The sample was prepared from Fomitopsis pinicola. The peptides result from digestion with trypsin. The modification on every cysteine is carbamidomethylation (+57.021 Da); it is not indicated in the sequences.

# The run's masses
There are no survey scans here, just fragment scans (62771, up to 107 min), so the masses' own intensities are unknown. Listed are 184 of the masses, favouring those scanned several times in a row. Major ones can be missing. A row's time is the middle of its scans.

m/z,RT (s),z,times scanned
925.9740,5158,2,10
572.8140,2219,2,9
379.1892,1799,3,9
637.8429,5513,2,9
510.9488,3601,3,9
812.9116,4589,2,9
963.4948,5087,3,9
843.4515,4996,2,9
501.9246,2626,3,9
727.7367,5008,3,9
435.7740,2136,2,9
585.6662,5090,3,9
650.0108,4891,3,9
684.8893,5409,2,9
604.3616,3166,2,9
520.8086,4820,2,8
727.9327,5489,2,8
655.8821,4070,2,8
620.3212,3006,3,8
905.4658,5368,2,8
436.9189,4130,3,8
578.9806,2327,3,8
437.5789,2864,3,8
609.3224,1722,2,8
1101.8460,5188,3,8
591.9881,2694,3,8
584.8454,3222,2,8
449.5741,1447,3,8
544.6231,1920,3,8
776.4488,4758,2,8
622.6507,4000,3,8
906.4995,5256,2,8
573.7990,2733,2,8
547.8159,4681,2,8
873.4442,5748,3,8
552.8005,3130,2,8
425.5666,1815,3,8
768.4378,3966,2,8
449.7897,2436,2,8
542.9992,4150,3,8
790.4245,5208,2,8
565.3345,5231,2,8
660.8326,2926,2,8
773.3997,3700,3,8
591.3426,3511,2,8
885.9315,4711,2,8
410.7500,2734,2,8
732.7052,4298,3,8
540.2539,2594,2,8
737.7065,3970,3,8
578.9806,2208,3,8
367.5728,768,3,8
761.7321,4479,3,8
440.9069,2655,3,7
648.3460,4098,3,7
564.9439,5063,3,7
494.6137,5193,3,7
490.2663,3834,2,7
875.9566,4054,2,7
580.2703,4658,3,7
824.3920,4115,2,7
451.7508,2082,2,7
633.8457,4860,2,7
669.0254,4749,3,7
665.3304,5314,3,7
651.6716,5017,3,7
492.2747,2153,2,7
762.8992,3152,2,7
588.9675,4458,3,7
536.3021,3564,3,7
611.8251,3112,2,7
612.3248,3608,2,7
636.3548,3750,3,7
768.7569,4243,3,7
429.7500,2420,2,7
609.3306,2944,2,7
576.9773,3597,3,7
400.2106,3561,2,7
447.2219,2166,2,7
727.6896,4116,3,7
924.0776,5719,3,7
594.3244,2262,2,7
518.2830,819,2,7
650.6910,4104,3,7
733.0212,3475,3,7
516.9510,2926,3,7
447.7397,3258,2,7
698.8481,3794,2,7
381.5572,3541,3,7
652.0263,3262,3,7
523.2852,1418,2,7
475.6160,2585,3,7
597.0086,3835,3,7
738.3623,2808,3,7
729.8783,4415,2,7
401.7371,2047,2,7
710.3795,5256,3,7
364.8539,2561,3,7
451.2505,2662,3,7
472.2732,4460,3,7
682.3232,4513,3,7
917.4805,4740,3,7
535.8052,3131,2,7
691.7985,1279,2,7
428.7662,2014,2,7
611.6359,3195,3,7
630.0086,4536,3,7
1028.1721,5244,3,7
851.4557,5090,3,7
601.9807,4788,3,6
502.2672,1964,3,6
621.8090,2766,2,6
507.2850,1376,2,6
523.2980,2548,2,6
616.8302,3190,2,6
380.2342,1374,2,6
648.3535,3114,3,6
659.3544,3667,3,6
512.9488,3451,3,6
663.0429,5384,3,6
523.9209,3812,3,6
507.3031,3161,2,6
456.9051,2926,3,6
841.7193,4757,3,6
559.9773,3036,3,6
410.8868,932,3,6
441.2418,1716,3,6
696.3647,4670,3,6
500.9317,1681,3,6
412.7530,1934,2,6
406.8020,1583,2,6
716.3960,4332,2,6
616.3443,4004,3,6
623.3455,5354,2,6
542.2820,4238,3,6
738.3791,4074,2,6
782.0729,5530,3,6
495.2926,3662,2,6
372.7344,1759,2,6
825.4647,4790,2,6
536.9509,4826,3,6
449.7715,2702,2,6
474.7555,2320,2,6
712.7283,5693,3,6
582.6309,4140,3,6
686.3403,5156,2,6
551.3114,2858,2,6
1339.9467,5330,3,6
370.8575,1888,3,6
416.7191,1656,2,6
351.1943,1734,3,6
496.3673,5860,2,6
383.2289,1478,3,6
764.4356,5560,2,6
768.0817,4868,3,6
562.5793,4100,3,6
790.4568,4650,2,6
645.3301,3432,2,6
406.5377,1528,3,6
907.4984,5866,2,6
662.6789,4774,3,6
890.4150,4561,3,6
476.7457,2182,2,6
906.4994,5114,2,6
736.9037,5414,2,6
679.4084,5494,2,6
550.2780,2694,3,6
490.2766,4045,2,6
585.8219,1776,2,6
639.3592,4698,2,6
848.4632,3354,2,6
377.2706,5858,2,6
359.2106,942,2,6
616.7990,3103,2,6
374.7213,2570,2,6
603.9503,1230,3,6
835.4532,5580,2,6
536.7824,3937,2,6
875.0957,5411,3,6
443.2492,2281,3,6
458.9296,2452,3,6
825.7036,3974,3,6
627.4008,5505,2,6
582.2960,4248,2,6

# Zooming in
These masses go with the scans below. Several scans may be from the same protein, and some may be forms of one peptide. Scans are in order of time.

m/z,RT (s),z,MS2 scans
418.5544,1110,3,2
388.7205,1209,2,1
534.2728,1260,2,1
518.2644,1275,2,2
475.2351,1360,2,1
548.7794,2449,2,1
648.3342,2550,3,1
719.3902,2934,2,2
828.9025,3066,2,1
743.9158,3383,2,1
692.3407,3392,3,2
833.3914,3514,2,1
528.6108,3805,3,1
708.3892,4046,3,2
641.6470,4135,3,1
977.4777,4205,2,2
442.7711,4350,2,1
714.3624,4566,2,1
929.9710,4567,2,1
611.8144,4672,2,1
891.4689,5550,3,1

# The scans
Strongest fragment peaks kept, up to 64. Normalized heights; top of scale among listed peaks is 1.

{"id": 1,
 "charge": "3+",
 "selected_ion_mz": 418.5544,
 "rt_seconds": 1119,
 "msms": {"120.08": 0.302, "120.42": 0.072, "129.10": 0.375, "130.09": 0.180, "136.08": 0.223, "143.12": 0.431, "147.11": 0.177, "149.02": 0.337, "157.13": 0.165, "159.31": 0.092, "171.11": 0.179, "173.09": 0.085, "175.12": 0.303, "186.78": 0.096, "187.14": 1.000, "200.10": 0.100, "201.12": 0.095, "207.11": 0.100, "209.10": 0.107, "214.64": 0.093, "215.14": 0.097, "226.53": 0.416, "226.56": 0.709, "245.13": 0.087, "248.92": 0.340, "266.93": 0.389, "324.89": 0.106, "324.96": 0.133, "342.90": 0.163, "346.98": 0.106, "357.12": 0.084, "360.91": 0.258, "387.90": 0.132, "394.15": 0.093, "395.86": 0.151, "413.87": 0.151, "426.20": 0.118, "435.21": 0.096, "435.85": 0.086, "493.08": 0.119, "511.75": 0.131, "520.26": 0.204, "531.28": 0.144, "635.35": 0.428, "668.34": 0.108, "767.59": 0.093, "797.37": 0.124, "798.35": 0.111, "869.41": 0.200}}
Assignments: y1 (147.11); y5 (531.28); y6 (668.34); y8 (869.41); y8^2+ (435.21); y10^2+ (520.26); b2 (215.14); y1-18 (129.10); y1-17 (130.09); y8-18^2+ (426.20); y10-17^2+ (511.75); a2 (187.14)
Ranking:
1) TLGLNSHTEGPK (prob. 0.90)
Source protein: DNA repair protein RAD14 (FOMPIDRAFT_1037156, S8E6W2, Fomitopsis schrenkii)

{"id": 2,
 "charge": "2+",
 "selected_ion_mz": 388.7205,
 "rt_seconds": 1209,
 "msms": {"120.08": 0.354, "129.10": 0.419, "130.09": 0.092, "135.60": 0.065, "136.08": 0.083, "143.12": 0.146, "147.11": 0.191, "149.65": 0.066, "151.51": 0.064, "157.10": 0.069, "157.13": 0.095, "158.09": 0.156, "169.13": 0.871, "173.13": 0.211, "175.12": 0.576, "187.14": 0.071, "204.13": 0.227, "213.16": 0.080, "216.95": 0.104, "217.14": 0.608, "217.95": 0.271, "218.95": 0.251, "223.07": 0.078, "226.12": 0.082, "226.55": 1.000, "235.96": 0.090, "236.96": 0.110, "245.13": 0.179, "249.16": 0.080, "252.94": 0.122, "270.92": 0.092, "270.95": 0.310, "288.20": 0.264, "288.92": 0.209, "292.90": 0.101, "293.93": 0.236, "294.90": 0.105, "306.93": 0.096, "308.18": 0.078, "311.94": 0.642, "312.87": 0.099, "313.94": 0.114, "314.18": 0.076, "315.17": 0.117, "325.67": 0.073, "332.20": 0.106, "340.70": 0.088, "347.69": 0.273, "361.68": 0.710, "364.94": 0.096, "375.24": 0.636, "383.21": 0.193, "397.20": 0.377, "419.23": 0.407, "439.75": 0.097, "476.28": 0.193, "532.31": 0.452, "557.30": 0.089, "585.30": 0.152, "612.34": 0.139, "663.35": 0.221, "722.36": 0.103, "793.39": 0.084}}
Assignments: y1 (147.11); y2 (204.13); y3 (332.20); y4 (419.23); y5 (532.31); y6 (663.35); b2 (245.13); y1-18 (129.10); y1-17 (130.09); y3-18 (314.18); y3-17 (315.17); a2 (217.14)
Ranking:
1) LMISQGK (prob. 0.99)
Source protein: protein-serine/threonine phosphatase (FOMPIDRAFT_1021536, S8FVX8, Fomitopsis schrenkii)

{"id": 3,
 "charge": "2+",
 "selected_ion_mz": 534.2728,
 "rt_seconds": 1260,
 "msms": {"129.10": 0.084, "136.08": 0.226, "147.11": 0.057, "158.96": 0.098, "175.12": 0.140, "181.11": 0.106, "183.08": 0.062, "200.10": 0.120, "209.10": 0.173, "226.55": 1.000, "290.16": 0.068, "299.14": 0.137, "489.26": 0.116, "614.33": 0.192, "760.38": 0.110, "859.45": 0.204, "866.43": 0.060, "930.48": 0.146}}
Assignments: y1 (175.12); y3 (489.26); y6 (760.38); y7 (859.45); y8 (930.48); b2 (209.10); b3-18 (290.16); a2 (181.11)
Ranking:
1) HAVVGDQWR (prob. 0.99)
Source protein: Dimethylaniline monooxygenase (FOMPIDRAFT_53356, S8EFZ2, Fomitopsis schrenkii)

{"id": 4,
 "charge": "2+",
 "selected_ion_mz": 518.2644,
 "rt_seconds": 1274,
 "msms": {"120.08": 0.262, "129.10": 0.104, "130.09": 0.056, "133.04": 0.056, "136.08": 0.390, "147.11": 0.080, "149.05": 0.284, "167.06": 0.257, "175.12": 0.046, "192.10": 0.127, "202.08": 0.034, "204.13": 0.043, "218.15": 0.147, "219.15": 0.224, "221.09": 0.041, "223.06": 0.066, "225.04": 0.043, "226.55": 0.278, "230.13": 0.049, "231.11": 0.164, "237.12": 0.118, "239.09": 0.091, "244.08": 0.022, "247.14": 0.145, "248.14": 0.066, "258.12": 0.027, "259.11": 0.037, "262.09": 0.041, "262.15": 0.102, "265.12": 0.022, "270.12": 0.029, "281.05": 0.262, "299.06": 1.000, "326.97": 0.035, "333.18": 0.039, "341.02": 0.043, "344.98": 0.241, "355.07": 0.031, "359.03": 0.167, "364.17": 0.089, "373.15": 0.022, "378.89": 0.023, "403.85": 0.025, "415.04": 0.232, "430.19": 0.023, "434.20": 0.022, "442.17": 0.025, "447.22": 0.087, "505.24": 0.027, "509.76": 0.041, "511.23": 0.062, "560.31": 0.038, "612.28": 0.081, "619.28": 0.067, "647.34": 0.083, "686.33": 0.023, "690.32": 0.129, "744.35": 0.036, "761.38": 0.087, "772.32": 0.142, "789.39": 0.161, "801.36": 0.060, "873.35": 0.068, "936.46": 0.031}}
Assignments: y1 (175.12); y2 (262.15); y4 (434.20); y5 (505.24); y6 (619.28); y7 (690.32); y8 (789.39); y9 (936.46); b2 (247.14); a2 (219.15); precursor-17^2+ (509.76); imm(F) (120.08)
Ranking:
1) VFVANAGDSR (prob. 0.99)
Source protein: protein-serine/threonine phosphatase (FOMPIDRAFT_1021536, S8FVX8, Fomitopsis schrenkii)
Likely co-fragmented peptide: YTCTFCGK/2 at m/z 518.72, with y1 (147.11); y2 (204.13); b2 (265.12); y3 (364.17); y4 (511.23); y5 (612.28); y6 (772.32); y7 (873.35)

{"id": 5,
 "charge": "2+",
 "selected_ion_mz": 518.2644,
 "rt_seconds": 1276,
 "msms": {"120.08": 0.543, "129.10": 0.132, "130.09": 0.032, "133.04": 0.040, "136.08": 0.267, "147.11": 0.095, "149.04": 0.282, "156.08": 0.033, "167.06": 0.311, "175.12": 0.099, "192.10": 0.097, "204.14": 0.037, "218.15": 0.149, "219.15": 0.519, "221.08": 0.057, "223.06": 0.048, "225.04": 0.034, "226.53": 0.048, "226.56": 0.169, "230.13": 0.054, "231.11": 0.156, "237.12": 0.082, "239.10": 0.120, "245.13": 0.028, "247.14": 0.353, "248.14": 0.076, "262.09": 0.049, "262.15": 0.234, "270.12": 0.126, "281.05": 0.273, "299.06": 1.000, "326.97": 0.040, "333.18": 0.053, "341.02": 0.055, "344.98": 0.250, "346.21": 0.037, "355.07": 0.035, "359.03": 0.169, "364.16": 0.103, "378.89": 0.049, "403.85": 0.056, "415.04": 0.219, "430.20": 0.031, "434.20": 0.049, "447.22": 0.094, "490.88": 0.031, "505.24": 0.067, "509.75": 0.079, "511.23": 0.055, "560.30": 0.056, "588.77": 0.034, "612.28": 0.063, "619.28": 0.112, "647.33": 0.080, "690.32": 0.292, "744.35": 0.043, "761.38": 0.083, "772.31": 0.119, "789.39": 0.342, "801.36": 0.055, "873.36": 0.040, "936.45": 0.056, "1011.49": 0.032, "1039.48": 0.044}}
The same precursor as scan 4 and at about the same time. The peaks in common include that scan's y1, y2, y4, y5, y6, y7, y8 and y9.
Assignments: y1 (175.12); y2 (262.15); y4 (434.20); y5 (505.24); y6 (619.28); y7 (690.32); y8 (789.39); y9 (936.45); b2 (247.14); b3 (346.21); y2-17 (245.13); a2 (219.15); precursor-17^2+ (509.75); imm(F) (120.08)
Ranking:
1) VFVANAGDSR (prob. 0.99)
Source protein: protein-serine/threonine phosphatase (FOMPIDRAFT_1021536, S8FVX8, Fomitopsis schrenkii)
Likely co-fragmented peptide: YTCTFCGK/2 at m/z 518.72, with y1 (147.11); y2 (204.14); y3 (364.16); y4 (511.23); y5 (612.28); y6 (772.31); y7 (873.36)

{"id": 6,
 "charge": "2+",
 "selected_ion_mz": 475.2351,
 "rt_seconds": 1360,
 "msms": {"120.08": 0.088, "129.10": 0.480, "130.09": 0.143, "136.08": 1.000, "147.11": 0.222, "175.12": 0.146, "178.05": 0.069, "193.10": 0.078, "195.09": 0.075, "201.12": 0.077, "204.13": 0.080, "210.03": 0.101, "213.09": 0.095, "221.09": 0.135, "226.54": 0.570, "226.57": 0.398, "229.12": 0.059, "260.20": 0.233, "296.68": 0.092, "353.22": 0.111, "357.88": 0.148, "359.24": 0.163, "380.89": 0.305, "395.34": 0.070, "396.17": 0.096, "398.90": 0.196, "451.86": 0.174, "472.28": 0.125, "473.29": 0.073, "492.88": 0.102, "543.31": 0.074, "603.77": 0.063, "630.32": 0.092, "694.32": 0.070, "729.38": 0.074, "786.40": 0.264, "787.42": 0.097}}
Assignments: y1 (147.11); y2 (260.20); y4 (472.28); y5 (543.31); y7 (729.38); y8 (786.40); b2 (221.09); y1-18 (129.10); y1-17 (130.09); a2 (193.10); imm(Y) (136.08)
Ranking:
1) YGGEAPDLK (prob. 0.99)
Source protein: Phosphatidylinositol transfer protein SFH5 (FOMPIDRAFT_1023350, S8E8B7, Fomitopsis schrenkii)

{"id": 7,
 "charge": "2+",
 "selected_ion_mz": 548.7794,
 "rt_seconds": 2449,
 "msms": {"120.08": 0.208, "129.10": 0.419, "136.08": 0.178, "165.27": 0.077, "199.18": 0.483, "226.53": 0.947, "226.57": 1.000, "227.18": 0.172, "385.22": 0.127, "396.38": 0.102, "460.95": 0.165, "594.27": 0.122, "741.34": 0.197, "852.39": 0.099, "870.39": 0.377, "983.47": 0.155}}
Assignments: y6 (594.27); y7 (741.34); y8 (870.39); y9 (983.47); b2 (227.18); y1-18 (129.10); a2 (199.18); imm(F) (120.08)
Ranking:
1) ILEFDGTSSK (prob. 0.90)
Source protein: Mmc1 C-terminal domain-containing protein (FOMPIDRAFT_131792, S8EJU8, Fomitopsis schrenkii)

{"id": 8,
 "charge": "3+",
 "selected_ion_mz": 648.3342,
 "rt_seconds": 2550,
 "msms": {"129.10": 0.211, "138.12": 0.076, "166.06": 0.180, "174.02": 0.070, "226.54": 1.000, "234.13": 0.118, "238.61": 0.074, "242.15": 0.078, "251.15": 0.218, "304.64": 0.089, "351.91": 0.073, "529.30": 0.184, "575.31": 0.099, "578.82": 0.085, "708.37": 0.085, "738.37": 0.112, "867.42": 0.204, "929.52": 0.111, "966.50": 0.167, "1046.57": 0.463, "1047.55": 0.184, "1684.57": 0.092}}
Assignments: y7 (867.42); b5 (529.30); b13-17^2+ (738.37)
Ranking:
1) KLDATDLRYITSDEFR (prob. 0.60)
Source protein: Serine/threonine-protein kinase RIO2 (DAEQUDRAFT_720408, A0A165UNN5, Daedalea quercina), if the peptide is right

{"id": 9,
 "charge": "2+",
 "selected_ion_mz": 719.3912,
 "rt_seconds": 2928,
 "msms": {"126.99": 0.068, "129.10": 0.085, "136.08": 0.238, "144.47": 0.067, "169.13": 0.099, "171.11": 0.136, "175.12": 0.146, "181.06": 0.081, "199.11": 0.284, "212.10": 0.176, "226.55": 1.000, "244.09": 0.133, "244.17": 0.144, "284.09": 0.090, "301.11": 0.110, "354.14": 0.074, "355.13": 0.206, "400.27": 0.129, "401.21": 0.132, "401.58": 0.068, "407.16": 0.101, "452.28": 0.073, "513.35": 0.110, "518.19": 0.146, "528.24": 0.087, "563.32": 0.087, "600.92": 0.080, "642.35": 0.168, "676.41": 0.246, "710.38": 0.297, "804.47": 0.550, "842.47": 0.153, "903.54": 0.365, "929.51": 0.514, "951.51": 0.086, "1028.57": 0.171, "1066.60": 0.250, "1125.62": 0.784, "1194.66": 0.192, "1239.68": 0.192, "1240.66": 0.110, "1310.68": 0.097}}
Assignments: y1 (175.12); y3 (401.21); y5 (642.35); y7 (842.47); y8 (929.51); y9 (1028.57); y10 (1125.62); y10^2+ (563.32); y11 (1239.68); b2 (199.11); a2 (171.11); precursor-18^2+ (710.38)
Ranking:
1) TPNPVSTVQLPER (prob. 0.99)
Source protein: Poly+ RNA export protein (FOMPIDRAFT_158690, S8FJY3, Fomitopsis schrenkii)

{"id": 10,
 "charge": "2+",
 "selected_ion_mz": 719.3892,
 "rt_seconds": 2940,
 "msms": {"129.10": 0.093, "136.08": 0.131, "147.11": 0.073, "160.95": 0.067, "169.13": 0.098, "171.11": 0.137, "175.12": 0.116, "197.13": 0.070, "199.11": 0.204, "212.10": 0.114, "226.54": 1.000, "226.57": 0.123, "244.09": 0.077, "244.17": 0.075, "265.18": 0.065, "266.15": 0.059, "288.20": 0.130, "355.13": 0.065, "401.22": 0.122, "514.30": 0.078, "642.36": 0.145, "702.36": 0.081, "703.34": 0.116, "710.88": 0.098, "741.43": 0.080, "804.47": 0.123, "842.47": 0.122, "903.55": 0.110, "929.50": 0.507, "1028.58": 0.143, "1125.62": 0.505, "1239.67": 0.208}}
Same precursor as scan 9 and at about the same time. Shared peaks include scan 9's y1, y3, y5, y7, y8, y9, y10 and y11.
Assignments: y1 (175.12); y3 (401.22); y4 (514.30); y5 (642.36); y6 (741.43); y7 (842.47); y8 (929.50); y9 (1028.58); y10 (1125.62); y11 (1239.67); b2 (199.11); a2 (171.11); precursor-17^2+ (710.88); internal PV-28 (169.13); internal PV (197.13); internal PN (212.10)
Ranking:
1) TPNPVSTVQLPER (prob. 0.99)
Source protein: Poly+ RNA export protein (FOMPIDRAFT_158690, S8FJY3, Fomitopsis schrenkii)

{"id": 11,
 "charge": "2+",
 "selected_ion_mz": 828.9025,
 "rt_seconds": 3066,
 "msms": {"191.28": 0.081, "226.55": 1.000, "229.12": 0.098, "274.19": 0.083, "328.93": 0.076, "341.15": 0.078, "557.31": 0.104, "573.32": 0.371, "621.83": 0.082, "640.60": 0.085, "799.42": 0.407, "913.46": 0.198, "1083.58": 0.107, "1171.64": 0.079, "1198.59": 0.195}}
Assignments: y5 (573.32); y7 (799.42); y8 (913.46); y10 (1083.58); y11 (1198.59); b2 (229.12); internal NPE (341.15)
Ranking:
1) LDTEDGLNPEPSLEK (prob. 0.90)
Source protein: Dimethylaniline monooxygenase (FOMPIDRAFT_53356, S8EFZ2, Fomitopsis schrenkii)

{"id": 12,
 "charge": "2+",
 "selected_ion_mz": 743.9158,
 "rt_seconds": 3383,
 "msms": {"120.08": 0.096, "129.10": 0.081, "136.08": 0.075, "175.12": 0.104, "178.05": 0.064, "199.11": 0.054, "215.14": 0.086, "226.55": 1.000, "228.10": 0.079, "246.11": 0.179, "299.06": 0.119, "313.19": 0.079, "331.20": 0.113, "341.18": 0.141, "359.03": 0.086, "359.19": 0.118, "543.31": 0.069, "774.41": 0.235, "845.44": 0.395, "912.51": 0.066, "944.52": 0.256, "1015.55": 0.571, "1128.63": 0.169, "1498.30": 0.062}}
Assignments: y1 (175.12); y7 (774.41); y8 (845.44); y9 (944.52); y10 (1015.55); y11 (1128.63); b3 (246.11); b4 (359.19); b6 (543.31); b3-18 (228.10); b4-18 (341.18); a4 (331.20); internal TL (215.14)
Ranking:
1) SGTLIAVASQEGVVR (prob. 0.99)
Source protein: DNA repair protein RAD14 (FOMPIDRAFT_1037156, S8E6W2, Fomitopsis schrenkii)

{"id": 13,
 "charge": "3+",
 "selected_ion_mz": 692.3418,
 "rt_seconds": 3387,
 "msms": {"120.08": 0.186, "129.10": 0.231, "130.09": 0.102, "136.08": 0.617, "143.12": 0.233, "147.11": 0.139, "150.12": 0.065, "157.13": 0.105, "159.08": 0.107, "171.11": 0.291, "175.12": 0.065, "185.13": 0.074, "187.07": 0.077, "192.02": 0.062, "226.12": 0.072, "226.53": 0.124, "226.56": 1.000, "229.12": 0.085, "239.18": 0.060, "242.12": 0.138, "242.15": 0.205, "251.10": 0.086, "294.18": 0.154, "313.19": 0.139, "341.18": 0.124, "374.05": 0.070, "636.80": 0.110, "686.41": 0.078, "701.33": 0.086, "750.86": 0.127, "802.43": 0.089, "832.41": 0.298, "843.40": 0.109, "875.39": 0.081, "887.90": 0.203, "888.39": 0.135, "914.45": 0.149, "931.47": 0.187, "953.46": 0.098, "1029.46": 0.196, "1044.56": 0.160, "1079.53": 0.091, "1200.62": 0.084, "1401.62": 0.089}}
Assignments: y1 (147.11); y2 (294.18); y7 (843.40); y8 (914.45); y9 (1029.46); y11^2+ (636.80); y12 (1401.62); y12^2+ (701.33); y13^2+ (750.86); b2 (171.11); y1-18 (129.10); y1-17 (130.09); y15-17^2+ (887.90); a2 (143.12); internal AIQ (313.19); imm(F) (120.08); imm(Y) (136.08)
Ranking:
1) VAIQYVEDKDASNNFSFK (prob. 0.99)
Source protein: Poly+ RNA export protein (FOMPIDRAFT_158690, S8FJY3, Fomitopsis schrenkii)

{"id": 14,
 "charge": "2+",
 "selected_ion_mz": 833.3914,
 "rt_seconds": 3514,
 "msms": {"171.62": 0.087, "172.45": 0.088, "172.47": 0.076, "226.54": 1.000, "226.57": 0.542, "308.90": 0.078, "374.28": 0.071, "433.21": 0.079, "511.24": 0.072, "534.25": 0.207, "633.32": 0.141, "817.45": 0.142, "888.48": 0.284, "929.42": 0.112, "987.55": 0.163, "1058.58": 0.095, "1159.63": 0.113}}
Assignments: y4 (433.21); y5 (534.25); y6 (633.32); y8 (817.45); y9 (888.48); y10 (987.55); y11 (1058.58); y12 (1159.63)
Ranking:
1) DSSGCTAVAALVTNDGK (prob. 0.99)
Source protein: protein-serine/threonine phosphatase (FOMPIDRAFT_1021536, S8FVX8, Fomitopsis schrenkii)

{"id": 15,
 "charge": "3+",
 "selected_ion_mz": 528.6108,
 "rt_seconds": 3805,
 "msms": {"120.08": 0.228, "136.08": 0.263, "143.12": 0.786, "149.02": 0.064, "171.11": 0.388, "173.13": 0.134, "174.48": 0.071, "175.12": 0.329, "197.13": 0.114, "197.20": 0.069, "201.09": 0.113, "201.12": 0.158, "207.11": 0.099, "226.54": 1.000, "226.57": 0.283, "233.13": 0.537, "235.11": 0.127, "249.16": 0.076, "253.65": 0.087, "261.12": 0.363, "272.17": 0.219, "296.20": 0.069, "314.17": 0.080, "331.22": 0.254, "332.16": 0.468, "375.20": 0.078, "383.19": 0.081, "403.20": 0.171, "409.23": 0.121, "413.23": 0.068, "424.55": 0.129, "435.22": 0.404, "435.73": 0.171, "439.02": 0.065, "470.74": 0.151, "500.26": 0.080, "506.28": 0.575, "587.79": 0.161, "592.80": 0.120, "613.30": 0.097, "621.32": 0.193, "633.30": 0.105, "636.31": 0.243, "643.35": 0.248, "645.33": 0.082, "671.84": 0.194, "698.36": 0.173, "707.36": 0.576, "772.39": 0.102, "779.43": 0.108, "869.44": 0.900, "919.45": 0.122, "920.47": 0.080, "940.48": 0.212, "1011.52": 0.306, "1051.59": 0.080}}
Assignments: y1 (175.12); y2 (331.22); y9^2+ (592.80); y10^2+ (621.32); y11^2+ (671.84); y12^2+ (707.36); b2 (171.11); y5-17 (643.35); y6-17 (772.39); y7-17 (919.45); y12-18^2+ (698.36); a2 (143.12); imm(F) (120.08)
Ranking:
1) GLATGFTFETLDRR (prob. 0.90)
Source protein: Dimethylaniline monooxygenase (FOMPIDRAFT_53356, S8EFZ2, Fomitopsis schrenkii)

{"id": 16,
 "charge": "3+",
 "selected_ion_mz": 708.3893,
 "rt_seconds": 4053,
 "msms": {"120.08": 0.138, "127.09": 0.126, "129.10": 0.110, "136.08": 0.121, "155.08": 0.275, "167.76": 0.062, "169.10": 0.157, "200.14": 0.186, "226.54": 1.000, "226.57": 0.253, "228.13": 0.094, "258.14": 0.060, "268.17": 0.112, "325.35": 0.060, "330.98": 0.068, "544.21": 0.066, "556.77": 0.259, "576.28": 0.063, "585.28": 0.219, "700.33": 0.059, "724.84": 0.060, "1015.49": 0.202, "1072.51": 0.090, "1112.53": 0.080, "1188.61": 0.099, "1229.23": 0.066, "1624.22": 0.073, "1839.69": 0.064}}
Assignments: -
Ranking: unknown

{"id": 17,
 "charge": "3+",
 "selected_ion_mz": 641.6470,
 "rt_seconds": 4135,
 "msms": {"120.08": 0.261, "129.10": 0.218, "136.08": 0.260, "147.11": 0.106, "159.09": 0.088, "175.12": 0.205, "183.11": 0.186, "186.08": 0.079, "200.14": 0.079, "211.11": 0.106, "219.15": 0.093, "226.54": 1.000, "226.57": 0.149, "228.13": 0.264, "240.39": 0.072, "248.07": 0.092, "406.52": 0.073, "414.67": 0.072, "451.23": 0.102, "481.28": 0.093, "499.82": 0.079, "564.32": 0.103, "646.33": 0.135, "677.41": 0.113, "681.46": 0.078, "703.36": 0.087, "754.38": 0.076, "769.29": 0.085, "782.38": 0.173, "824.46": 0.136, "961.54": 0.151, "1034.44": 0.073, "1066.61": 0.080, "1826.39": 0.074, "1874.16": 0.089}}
Assignments: y1 (175.12); y3 (451.23); y4 (564.32); y5 (677.41); y6 (824.46); y7 (961.54); y14^2+ (782.38); b2 (228.13); b2-17 (211.11); a2 (200.14); imm(F) (120.08)
Ranking:
1) LNMGTDGSGQHFLIFER as its M+1 isotope (prob. 0.99)
Source protein: Dimethylaniline monooxygenase (FOMPIDRAFT_53356, S8EFZ2, Fomitopsis schrenkii)

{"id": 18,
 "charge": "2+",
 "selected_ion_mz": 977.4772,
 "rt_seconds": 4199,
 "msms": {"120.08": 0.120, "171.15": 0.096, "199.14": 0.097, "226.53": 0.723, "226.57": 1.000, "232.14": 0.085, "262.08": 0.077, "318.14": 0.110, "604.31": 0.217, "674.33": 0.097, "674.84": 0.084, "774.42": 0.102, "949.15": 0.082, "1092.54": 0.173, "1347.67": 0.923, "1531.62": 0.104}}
Assignments: y2 (232.14); y6 (604.31); y8 (774.42); y11 (1092.54); y14 (1347.67); y14^2+ (674.33); b2 (199.14); a2 (171.15); internal TC (262.08); imm(F) (120.08)
Ranking:
1) VVTCFPSANGFAVGSVEGR (prob. 0.90)
Source protein: Poly+ RNA export protein (FOMPIDRAFT_158690, S8FJY3, Fomitopsis schrenkii)

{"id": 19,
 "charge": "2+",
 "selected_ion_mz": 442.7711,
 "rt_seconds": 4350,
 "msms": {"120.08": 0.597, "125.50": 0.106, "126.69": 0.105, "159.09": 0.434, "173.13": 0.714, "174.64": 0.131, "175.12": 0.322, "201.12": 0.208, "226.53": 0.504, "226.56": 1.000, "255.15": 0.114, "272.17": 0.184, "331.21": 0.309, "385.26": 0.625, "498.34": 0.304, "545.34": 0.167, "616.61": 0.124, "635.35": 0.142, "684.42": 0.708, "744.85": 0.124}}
Assignments: y1 (175.12); y3 (385.26); y4 (498.34); y5 (684.42); b2 (201.12); a2 (173.13); imm(W) (159.09)
Ranking:
1) SLWLPIR (prob. 0.98)
Source protein: DNA repair protein RAD14 (FOMPIDRAFT_1037156, S8E6W2, Fomitopsis schrenkii)

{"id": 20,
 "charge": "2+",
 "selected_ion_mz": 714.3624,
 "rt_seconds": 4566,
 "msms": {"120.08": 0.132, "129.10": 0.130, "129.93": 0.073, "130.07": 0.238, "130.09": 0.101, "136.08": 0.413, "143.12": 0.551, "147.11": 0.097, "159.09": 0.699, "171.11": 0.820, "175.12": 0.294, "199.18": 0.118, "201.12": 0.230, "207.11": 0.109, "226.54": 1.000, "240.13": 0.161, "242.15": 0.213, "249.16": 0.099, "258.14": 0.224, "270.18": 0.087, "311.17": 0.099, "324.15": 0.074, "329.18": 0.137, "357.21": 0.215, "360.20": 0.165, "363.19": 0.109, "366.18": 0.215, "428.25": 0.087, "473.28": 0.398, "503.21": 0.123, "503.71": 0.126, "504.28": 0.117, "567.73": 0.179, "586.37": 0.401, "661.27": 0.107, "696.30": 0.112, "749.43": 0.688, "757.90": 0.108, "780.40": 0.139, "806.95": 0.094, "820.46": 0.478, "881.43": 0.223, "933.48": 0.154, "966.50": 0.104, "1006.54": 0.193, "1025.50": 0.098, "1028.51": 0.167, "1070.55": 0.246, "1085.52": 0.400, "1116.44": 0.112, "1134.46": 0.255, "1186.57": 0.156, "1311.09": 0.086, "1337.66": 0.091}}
Assignments: y1 (175.12); y4 (504.28); y6 (780.40); y7 (881.43); y8 (1028.51); y9 (1085.52); y10 (1186.57); b2 (171.11); b3 (242.15); b10 (1025.50); a2 (143.12); imm(F) (120.08)
Ranking:
1) GLATGFTFETLDR (prob. 0.99)
Source protein: Dimethylaniline monooxygenase (FOMPIDRAFT_53356, S8EFZ2, Fomitopsis schrenkii)
Likely co-fragmented peptide: DLHWHNDSEWAYILQGR/3 at m/z 714.00, with y3 (360.20); b3 (366.18); y4 (473.28); y5 (586.37); y6 (749.43); y7 (820.46); b9 (1134.46); y11 (1337.66)

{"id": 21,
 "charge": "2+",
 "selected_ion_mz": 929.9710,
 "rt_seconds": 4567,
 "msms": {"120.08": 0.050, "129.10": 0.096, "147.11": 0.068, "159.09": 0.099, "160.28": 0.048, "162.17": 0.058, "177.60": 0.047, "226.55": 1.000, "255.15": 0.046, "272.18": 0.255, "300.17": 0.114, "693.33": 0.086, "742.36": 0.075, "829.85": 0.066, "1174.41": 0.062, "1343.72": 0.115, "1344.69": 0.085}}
Assignments: y1 (147.11); y6 (693.33); y13 (1343.72); b2 (300.17); y1-18 (129.10); a2 (272.18); imm(W) (159.09)
Ranking:
1) WIESPQGGVLVTGSWDK (prob. 0.90)
Source protein: Poly+ RNA export protein (FOMPIDRAFT_158690, S8FJY3, Fomitopsis schrenkii)

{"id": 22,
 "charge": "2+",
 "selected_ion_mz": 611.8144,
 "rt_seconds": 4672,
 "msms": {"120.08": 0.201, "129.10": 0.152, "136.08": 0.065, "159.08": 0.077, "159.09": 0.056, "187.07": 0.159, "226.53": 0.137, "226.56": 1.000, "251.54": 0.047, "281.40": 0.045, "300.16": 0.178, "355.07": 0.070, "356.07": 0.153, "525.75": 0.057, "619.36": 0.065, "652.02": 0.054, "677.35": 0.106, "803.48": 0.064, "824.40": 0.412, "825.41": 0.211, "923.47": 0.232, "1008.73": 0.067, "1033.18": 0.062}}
Assignments: y5 (677.35); y6 (824.40); y7 (923.47); b2 (187.07); b3 (300.16); a2 (159.08); imm(F) (120.08); imm(W) (159.09)
Ranking:
1) DALVFTWNTR (prob. 0.90)
Source protein: Dimethylaniline monooxygenase (FOMPIDRAFT_53356, S8EFZ2, Fomitopsis schrenkii)

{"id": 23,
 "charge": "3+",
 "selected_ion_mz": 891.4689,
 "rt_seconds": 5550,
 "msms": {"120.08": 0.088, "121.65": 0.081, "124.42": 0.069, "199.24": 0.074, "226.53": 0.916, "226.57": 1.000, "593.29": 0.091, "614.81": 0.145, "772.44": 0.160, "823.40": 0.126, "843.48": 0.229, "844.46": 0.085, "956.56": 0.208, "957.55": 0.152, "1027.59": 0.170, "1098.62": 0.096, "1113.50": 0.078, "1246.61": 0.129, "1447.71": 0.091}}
Assignments: y7 (772.44); y8 (843.48); y9 (956.56); y10 (1027.59); y11 (1098.62); b6 (593.29); b13 (1246.61)
Ranking:
1) APPTPEPGADLTVAEQAAIAANVELAR (prob. 0.90)
Source protein: Protein OS-9 homolog (FOMPIDRAFT_1013115, S8ETC3, Fomitopsis schrenkii)

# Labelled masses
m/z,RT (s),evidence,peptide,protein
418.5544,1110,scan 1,TLGLNSHTEGPK,DNA repair protein RAD14 (S8E6W2)
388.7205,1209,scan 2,LMISQGK,protein-serine/threonine phosphatase (S8FVX8)
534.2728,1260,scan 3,HAVVGDQWR,Dimethylaniline monooxygenase (S8EFZ2)
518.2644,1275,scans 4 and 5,VFVANAGDSR,protein-serine/threonine phosphatase (S8FVX8)
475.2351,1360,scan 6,YGGEAPDLK,Phosphatidylinositol transfer protein SFH5 (S8E8B7)
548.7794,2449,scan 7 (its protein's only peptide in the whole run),ILEFDGTSSK,Mmc1 C-terminal domain-containing protein (S8EJU8) (rests on one peptide)
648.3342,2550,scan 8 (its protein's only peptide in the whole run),KLDATDLRYITSDEFR (uncertain),"Serine/threonine-protein kinase RIO2 (A0A165UNN5), if the peptide is right (rests on one peptide)"
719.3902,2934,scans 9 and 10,TPNPVSTVQLPER,Poly+ RNA export protein (S8FJY3)
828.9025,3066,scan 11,LDTEDGLNPEPSLEK,Dimethylaniline monooxygenase (S8EFZ2)
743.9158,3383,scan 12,SGTLIAVASQEGVVR,DNA repair protein RAD14 (S8E6W2)
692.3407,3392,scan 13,VAIQYVEDKDASNNFSFK,Poly+ RNA export protein (S8FJY3)
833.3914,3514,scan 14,DSSGCTAVAALVTNDGK,protein-serine/threonine phosphatase (S8FVX8)
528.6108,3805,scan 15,GLATGFTFETLDRR,Dimethylaniline monooxygenase (S8EFZ2)
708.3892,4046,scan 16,no label,-
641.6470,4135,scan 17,LNMGTDGSGQHFLIFER as its M+1 isotope,Dimethylaniline monooxygenase (S8EFZ2)
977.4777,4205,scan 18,VVTCFPSANGFAVGSVEGR,Poly+ RNA export protein (S8FJY3)
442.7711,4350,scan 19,SLWLPIR,DNA repair protein RAD14 (S8E6W2)
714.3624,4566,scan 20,GLATGFTFETLDR,Dimethylaniline monooxygenase (S8EFZ2)
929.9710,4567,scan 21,WIESPQGGVLVTGSWDK,Poly+ RNA export protein (S8FJY3)
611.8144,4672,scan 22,DALVFTWNTR,Dimethylaniline monooxygenase (S8EFZ2)
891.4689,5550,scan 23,APPTPEPGADLTVAEQAAIAANVELAR,Protein OS-9 homolog (S8ETC3)

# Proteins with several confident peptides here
- Scans 1, 12 and 19: 3 peptides of DNA repair protein RAD14 (FOMPIDRAFT_1037156, S8E6W2, Fomitopsis schrenkii). These scans cover residues 337-343, 534-545 and 594-608 of its 625 residues.
- Scans 2, 4, 5 and 14: 3 peptides of protein-serine/threonine phosphatase (FOMPIDRAFT_1021536, S8FVX8, Fomitopsis schrenkii). These scans cover residues 115-141 and 248-254 of its 525 residues.
- Scans 3, 11, 15, 17, 20 and 22: 6 peptides of Dimethylaniline monooxygenase (FOMPIDRAFT_53356, S8EFZ2, Fomitopsis schrenkii). These scans cover residues 39-48, 74-102, 194-202 and 429-445 of its 575 residues.
- Scans 9, 10, 13, 18 and 21: 4 peptides of Poly+ RNA export protein (FOMPIDRAFT_158690, S8FJY3, Fomitopsis schrenkii). These scans cover residues 122-138, 147-159 and 204-240 of its 353 residues.